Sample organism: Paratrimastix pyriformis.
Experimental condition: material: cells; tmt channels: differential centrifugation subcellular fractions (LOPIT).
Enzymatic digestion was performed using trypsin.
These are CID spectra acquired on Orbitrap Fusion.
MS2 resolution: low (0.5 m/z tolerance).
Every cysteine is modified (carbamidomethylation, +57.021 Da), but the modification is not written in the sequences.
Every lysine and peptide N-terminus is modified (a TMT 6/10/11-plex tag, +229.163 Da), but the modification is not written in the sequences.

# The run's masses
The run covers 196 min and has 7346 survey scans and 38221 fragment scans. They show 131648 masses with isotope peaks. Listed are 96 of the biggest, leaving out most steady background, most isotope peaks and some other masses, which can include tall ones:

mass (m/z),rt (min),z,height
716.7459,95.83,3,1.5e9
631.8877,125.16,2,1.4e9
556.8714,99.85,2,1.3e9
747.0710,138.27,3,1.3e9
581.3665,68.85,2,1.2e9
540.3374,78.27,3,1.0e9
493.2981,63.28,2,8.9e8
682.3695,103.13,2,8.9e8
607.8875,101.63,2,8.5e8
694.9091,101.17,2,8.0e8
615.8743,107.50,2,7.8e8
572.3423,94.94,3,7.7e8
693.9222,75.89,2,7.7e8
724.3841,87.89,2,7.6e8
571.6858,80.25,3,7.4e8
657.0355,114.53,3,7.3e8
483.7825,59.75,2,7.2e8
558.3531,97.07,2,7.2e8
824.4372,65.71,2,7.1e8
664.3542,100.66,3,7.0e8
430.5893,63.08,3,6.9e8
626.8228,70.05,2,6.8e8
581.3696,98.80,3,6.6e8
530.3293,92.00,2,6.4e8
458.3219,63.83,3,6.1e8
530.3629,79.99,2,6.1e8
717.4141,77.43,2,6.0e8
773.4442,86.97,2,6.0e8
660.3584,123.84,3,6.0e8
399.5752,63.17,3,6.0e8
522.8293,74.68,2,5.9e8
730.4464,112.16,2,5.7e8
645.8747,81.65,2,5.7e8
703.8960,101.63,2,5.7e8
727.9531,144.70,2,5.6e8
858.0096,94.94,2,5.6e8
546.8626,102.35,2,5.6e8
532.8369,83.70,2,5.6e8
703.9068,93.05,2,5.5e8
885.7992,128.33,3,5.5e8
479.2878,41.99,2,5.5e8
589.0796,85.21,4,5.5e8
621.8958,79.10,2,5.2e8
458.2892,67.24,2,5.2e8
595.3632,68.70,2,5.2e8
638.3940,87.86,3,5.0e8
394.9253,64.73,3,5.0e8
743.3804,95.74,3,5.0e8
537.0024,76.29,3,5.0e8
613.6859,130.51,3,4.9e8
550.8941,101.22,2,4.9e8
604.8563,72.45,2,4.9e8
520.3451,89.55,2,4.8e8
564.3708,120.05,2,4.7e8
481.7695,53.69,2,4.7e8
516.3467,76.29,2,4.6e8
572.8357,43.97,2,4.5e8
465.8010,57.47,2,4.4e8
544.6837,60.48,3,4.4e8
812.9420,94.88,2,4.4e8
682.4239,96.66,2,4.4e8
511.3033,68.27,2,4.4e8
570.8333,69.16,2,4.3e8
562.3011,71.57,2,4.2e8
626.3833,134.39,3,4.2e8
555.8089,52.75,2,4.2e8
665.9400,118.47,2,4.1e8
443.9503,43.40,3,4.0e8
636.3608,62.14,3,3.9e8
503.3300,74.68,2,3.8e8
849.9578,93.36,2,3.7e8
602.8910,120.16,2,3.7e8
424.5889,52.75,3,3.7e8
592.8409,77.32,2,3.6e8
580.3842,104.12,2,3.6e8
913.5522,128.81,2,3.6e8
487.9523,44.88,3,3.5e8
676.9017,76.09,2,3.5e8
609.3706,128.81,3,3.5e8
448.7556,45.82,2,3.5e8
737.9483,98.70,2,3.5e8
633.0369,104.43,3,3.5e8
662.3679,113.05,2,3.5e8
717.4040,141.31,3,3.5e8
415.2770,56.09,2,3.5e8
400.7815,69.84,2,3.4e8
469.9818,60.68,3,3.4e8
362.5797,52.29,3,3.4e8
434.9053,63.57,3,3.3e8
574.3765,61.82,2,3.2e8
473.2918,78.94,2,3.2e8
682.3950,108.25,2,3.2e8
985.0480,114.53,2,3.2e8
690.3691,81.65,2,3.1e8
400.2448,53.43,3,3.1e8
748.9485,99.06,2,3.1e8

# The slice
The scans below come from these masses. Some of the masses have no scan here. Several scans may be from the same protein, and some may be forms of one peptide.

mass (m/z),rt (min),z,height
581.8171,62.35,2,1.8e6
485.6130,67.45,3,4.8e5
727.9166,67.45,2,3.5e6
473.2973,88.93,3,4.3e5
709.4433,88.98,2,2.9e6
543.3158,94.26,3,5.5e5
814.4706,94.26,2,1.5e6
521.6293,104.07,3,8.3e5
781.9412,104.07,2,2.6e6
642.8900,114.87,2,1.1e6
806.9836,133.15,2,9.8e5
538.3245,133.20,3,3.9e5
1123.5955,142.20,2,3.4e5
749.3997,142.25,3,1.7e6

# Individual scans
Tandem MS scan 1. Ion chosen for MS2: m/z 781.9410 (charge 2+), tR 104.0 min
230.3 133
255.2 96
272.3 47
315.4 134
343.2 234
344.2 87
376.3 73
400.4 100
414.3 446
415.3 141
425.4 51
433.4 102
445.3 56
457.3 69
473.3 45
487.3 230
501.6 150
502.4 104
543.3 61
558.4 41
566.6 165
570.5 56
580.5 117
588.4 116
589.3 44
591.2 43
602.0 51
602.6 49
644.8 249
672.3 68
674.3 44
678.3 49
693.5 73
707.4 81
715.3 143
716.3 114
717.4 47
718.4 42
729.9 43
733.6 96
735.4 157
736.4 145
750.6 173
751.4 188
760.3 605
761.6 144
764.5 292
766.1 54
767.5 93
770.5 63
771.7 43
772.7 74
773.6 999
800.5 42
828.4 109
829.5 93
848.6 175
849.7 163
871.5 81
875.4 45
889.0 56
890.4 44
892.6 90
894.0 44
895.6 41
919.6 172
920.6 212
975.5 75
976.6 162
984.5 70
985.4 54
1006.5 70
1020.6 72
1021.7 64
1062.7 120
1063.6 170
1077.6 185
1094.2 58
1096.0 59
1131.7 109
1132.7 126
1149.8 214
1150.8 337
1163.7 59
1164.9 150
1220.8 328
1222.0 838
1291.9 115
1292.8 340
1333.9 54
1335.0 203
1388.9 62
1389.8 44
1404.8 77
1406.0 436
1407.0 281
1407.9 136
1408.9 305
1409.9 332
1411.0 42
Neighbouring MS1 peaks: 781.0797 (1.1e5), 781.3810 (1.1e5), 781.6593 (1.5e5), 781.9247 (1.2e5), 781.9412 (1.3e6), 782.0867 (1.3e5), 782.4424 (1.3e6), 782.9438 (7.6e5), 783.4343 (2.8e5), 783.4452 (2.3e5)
Best candidate: LGTSFLATEAAPR
Match confidence: 99%
From: UV-damage endonuclease (PAPYR_2137, A0ABQ8UQX1)
Ions assigned:
mz,ion
255.2,y2-NH3
272.3,y2
315.4,a1
343.2,y3 or b1
400.4,b2
414.3,y4
415.3,y4 isotope
501.6,b3
543.3,y5
570.5,b4-H2O
588.4,b4
589.3,b4 isotope
707.4,a5
715.3,y7
735.4,b5
828.4,y8
848.6,b6
919.6,b7
975.5,y9
1020.6,b8
1062.7,y10
1131.7,b9-H2O
1149.8,b9
1163.7,y11
1220.8,y12 or b10
1291.9,b11
1388.9,b12
1389.8,b12 isotope

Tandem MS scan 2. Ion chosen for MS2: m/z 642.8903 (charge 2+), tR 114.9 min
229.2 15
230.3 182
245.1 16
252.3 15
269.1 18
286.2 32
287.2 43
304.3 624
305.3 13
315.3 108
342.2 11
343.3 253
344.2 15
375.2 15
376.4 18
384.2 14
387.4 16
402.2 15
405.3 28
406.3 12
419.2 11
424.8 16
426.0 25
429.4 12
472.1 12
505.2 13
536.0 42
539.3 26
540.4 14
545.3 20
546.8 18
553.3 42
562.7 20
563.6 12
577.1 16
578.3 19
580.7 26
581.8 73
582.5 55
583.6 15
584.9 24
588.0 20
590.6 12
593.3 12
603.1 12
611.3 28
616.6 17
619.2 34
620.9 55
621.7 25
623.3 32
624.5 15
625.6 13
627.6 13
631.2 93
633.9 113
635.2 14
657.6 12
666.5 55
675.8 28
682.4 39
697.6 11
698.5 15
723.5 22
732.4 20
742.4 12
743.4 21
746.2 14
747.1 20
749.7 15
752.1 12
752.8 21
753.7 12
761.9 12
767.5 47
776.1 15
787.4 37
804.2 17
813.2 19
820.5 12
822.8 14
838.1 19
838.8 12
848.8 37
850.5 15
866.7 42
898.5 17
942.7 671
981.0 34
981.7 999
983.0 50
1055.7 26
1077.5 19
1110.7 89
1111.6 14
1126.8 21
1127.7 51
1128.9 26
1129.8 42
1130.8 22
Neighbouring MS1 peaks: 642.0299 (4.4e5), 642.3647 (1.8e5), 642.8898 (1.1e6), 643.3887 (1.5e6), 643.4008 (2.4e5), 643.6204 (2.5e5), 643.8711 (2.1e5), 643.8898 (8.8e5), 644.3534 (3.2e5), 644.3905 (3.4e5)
Best candidate: LPLLTVDER
Match confidence: 99%
From: Flagellar associated protein (PAPYR_856, A0ABQ8USZ6)
Ions assigned:
mz,ion
286.2,y2-H2O
287.2,y2-NH3
304.3,y2
315.3,a1
343.3,b1
553.3,b3
619.2,y5
633.9,precursor-H2O++
666.5,b4
732.4,y6
767.5,b5
866.7,b6
942.7,y8
981.7,b7
1110.7,b8
1111.6,b8 isotope

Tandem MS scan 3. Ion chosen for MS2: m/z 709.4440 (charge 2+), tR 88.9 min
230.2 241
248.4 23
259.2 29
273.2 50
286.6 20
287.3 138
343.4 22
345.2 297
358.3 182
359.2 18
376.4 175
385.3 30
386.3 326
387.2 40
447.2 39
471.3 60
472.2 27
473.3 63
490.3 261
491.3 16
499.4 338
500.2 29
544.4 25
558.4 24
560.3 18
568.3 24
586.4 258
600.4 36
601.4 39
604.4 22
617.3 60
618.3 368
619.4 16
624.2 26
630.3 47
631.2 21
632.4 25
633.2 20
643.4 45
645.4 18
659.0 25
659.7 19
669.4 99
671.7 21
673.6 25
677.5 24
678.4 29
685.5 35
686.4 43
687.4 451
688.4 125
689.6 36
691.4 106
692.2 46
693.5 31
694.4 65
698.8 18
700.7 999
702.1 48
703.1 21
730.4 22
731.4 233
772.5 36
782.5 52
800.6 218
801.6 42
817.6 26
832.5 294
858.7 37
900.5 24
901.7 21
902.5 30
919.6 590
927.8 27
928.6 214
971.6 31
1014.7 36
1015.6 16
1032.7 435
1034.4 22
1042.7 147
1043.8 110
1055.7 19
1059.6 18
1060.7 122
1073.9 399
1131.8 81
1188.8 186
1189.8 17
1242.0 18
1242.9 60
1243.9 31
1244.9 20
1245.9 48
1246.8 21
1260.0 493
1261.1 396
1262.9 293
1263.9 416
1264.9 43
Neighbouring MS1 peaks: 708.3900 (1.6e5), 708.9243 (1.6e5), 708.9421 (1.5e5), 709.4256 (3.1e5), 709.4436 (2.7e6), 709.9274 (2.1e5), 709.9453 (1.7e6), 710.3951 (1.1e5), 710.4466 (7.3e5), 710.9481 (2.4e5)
Best candidate: GVLSTLQNK
Match confidence: 99%
From: UV-damage endonuclease (PAPYR_2137, A0ABQ8UQX1)
Ions assigned:
mz,ion
259.2,a1
287.3,b1
358.3,a2 or y1-H2O
376.4,y1
386.3,b2
387.2,b2 isotope
471.3,a3
473.3,y2-NH3
490.3,y2
491.3,y2 isotope
499.4,b3
500.2,b3 isotope
558.4,a4
568.3,b4-H2O
586.4,b4
600.4,y3-H2O
601.4,y3-NH3
618.3,y3
619.4,y3 isotope
669.4,b5-H2O
687.4,b5
688.4,b5 isotope
700.7,precursor-H2O++
731.4,y4
782.5,b6-H2O
800.6,b6
801.6,b6 isotope
832.5,y5
902.5,y6-NH3
919.6,y6
928.6,b7
1032.7,y7
1042.7,b8
1043.8,b8 isotope
1131.8,y8

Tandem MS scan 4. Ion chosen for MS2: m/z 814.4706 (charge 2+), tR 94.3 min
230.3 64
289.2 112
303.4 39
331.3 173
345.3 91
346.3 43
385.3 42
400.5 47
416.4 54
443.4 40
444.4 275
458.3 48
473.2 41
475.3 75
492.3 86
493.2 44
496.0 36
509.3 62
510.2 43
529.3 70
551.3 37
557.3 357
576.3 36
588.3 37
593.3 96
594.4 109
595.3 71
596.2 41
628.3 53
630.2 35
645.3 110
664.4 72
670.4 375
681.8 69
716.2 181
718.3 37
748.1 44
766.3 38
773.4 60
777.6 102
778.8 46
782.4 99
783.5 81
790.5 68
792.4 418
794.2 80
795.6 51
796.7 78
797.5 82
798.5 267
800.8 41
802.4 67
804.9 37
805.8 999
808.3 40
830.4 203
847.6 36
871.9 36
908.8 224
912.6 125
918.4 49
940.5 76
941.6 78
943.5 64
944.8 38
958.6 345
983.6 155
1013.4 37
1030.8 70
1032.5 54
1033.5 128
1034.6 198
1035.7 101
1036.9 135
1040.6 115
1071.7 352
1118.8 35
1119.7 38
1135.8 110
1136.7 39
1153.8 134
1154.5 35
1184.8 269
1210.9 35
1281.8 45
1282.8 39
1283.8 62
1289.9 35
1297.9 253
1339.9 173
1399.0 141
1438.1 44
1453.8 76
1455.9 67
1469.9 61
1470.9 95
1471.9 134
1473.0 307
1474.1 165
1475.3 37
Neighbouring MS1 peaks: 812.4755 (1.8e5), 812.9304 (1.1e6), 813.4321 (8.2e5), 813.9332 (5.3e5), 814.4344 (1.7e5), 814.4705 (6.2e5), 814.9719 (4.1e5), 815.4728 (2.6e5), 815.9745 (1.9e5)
Best candidate: TILIQNAGLGENR
Match confidence: 99%
From: Pre-mRNA-splicing factor ISY1 (PAPYR_3572, A0ABQ8ULX5)
Ions assigned:
mz,ion
289.2,y2
303.4,a1
331.3,b1
416.4,a2
444.4,b2
458.3,y4-NH3
475.3,y4
529.3,a3
557.3,b3
588.3,y5
628.3,y6-NH3
645.3,y6
670.4,b4
716.2,y7
798.5,b5
805.8,precursor-H2O++
830.4,y8
912.6,b6
940.5,y9-H2O
941.6,y9-NH3
958.6,y9
983.6,b7
1040.6,b8
1071.7,y10
1135.8,b9-H2O
1153.8,b9
1184.8,y11
1210.9,b10
1297.9,y12
1339.9,b11
1453.8,b12

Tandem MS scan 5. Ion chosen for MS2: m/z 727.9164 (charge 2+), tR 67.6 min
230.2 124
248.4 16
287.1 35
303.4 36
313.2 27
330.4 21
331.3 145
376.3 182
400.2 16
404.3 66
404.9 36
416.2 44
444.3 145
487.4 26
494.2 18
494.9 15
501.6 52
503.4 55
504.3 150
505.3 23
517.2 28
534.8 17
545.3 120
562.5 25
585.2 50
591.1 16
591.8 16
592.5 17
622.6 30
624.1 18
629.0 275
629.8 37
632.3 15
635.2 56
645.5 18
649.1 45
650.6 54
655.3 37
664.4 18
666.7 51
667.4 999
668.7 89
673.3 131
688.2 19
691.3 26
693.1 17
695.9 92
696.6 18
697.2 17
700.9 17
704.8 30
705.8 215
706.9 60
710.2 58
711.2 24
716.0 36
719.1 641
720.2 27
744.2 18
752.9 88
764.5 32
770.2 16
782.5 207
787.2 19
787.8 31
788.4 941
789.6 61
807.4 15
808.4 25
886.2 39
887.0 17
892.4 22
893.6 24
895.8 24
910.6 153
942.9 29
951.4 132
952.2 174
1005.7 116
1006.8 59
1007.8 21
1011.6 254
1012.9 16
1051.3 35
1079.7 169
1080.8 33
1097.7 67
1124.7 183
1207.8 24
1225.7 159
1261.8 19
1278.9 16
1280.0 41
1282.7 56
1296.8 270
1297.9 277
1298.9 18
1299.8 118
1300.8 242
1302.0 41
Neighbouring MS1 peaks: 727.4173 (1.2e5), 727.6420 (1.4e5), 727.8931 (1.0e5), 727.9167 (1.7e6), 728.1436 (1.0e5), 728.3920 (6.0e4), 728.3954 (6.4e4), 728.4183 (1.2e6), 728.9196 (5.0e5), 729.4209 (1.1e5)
Best candidate: TLTQDYQK
Match confidence: 99%
From: UV-damage endonuclease (PAPYR_2137, A0ABQ8UQX1)
Ions assigned:
mz,ion
331.3,b1
376.3,y1
416.2,a2
444.3,b2
487.4,y2-NH3
504.3,y2
505.3,y2 isotope
545.3,b3
655.3,b4-H2O
667.4,y3
673.3,b4
719.1,precursor-H2O++
764.5,y4-H2O
782.5,y4
788.4,b5
789.6,b5 isotope
892.4,y5-H2O
893.6,y5-NH3
910.6,y5
951.4,b6
1011.6,y6
1079.7,b7
1080.8,b7 isotope
1124.7,y7

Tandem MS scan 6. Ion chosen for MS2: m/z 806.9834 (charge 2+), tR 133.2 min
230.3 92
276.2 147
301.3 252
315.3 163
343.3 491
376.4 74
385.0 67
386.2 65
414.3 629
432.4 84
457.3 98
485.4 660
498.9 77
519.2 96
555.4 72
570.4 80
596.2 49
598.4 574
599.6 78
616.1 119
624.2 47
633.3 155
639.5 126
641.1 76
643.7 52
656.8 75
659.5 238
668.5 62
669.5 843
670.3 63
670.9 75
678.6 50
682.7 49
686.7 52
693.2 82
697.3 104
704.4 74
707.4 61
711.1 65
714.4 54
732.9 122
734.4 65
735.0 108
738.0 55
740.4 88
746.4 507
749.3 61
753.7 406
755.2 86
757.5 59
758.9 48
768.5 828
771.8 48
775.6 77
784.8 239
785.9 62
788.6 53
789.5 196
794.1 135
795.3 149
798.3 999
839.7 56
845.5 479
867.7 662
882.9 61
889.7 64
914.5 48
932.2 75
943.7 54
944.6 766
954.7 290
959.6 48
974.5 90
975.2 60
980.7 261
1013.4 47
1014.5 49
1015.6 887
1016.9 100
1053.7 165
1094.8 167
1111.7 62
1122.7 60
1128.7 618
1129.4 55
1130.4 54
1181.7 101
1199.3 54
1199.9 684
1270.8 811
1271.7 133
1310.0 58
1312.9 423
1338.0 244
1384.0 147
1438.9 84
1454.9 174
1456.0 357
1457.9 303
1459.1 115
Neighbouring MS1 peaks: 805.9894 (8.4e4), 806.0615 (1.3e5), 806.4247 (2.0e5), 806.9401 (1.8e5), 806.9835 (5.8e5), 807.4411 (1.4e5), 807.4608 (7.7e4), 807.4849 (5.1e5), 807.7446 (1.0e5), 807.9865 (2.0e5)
Best candidate: LAALAVVLNNETR
Match confidence: 99%
From: Flagellar associated protein (PAPYR_856, A0ABQ8USZ6)
Ions assigned:
mz,ion
276.2,y2
315.3,a1
343.3,b1
386.2,a2
414.3,b2
457.3,a3
485.4,b3
519.2,y4
570.4,a4
598.4,b4
599.6,b4 isotope
633.3,y5
669.5,b5
670.3,b5 isotope
746.4,y6
768.5,b6
798.3,precursor-H2O++
839.7,a7
845.5,y7
867.7,b7
944.6,y8
980.7,b8
1015.6,y9
1094.8,b9
1111.7,y10-NH3
1128.7,y10
1181.7,y11-H2O
1270.8,y12
1271.7,y12 isotope
1438.9,b12

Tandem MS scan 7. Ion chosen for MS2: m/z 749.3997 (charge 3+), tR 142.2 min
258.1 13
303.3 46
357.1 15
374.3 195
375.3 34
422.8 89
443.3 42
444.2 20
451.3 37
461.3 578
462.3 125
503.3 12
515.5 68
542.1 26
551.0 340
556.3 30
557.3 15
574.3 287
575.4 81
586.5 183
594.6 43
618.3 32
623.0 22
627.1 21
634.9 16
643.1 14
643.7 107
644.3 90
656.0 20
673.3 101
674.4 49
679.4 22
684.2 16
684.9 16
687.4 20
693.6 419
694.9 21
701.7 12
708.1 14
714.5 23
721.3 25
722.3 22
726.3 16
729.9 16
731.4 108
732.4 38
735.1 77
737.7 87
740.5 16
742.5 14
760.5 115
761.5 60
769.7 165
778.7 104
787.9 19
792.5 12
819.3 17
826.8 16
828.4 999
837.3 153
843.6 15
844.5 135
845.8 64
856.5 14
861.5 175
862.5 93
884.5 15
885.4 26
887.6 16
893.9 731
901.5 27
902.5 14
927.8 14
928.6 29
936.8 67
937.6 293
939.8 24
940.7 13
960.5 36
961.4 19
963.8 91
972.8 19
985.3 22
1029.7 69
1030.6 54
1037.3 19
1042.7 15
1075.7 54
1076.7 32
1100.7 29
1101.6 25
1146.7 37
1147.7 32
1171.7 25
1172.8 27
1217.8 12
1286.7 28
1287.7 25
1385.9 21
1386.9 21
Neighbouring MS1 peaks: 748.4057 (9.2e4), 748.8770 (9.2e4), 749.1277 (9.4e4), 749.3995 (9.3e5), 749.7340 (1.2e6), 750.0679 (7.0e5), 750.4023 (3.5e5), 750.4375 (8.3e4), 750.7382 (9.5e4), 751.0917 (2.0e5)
Best candidate: SADDLLGQAADVTSVLSAQR
Match confidence: 99%
From: UV-damage endonuclease (PAPYR_2137, A0ABQ8UQX1)
Ions assigned:
mz,ion
303.3,y2
374.3,y3
375.3,y3 isotope
443.3,y4-H2O
461.3,y4
462.3,y4 isotope
551.0,b9++
556.3,y5-H2O
574.3,y5
575.4,y5 isotope
586.5,b10++
618.3,b4
643.7,b11++
673.3,y6 or y13++
693.6,b12++
731.4,b5
732.4,b5 isotope
760.5,y7
761.5,y7 isotope
778.7,b14-H2O++
828.4,b15-H2O++
837.3,b15++
844.5,b6
861.5,y8
862.5,y8 isotope
893.9,b16++
901.5,b7
902.5,b7 isotope
960.5,y9
961.4,y9 isotope
963.8,b18-H2O++
1029.7,b8
1030.6,b8 isotope
1075.7,y10
1076.7,y10 isotope
1100.7,b9
1101.6,b9 isotope
1146.7,y11
1147.7,y11 isotope
1171.7,b10
1286.7,b11
1287.7,b11 isotope

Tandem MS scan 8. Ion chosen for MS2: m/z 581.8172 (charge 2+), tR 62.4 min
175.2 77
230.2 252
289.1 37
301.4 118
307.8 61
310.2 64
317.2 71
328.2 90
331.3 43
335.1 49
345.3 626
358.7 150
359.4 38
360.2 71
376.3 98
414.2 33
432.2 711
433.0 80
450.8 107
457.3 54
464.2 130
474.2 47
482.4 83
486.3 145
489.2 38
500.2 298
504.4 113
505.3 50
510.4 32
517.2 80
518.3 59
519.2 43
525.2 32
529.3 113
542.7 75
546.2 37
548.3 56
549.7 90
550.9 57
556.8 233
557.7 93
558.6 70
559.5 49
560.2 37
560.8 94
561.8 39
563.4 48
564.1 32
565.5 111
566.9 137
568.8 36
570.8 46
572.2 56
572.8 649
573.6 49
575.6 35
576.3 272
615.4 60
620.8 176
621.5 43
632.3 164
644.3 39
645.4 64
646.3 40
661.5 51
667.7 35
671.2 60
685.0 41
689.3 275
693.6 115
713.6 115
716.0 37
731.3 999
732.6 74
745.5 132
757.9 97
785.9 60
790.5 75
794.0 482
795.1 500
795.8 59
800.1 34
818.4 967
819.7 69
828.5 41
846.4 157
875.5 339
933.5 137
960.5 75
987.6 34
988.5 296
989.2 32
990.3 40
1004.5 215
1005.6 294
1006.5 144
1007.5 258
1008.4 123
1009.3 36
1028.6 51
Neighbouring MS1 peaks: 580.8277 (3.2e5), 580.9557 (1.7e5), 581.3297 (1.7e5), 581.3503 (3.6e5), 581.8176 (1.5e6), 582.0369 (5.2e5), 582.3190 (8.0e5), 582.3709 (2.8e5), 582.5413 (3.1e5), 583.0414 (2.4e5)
Best candidate: SDGSLEGLR
Match confidence: 99%
From: Flagellar associated protein (PAPYR_856, A0ABQ8USZ6)
Ions assigned:
mz,ion
175.2,y1
289.1,a1
317.2,b1
328.2,y3-NH3
345.3,y3
414.2,b2-H2O
432.2,b2
457.3,y4-NH3
474.2,y4
489.2,b3
548.3,a4
572.8,precursor-H2O++
576.3,b4
689.3,b5
731.3,y7
818.4,b6
828.5,y8-H2O
846.4,y8
875.5,b7
960.5,a8
988.5,b8

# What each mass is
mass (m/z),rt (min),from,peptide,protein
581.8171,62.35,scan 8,SDGSLEGLR,Flagellar associated protein (A0ABQ8USZ6)
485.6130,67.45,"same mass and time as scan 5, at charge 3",TLTQDYQK,UV-damage endonuclease (A0ABQ8UQX1)
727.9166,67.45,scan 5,TLTQDYQK,UV-damage endonuclease (A0ABQ8UQX1)
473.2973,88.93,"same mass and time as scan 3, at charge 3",GVLSTLQNK,UV-damage endonuclease (A0ABQ8UQX1)
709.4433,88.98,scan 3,GVLSTLQNK,UV-damage endonuclease (A0ABQ8UQX1)
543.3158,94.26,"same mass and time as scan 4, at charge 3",TILIQNAGLGENR,Pre-mRNA-splicing factor ISY1 (A0ABQ8ULX5)
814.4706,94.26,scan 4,TILIQNAGLGENR,Pre-mRNA-splicing factor ISY1 (A0ABQ8ULX5)
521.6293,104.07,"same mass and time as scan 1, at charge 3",LGTSFLATEAAPR,UV-damage endonuclease (A0ABQ8UQX1)
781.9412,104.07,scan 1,LGTSFLATEAAPR,UV-damage endonuclease (A0ABQ8UQX1)
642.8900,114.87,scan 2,LPLLTVDER,Flagellar associated protein (A0ABQ8USZ6)
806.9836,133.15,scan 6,LAALAVVLNNETR,Flagellar associated protein (A0ABQ8USZ6)
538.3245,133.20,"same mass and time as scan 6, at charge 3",LAALAVVLNNETR,Flagellar associated protein (A0ABQ8USZ6)
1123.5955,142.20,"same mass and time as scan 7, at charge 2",SADDLLGQAADVTSVLSAQR,UV-damage endonuclease (A0ABQ8UQX1)
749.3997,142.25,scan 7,SADDLLGQAADVTSVLSAQR,UV-damage endonuclease (A0ABQ8UQX1)

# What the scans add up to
- Scans 1, 3, 5 and 7: 4 peptides of UV-damage endonuclease (PAPYR_2137, A0ABQ8UQX1). These scans cover residues 584-596, 659-666 and 709-737 of its 787 residues.
- Scans 2, 6 and 8: 3 peptides of Flagellar associated protein (PAPYR_856, A0ABQ8USZ6). These scans cover residues 282-294, 417-425 and 461-469 of its 585 residues.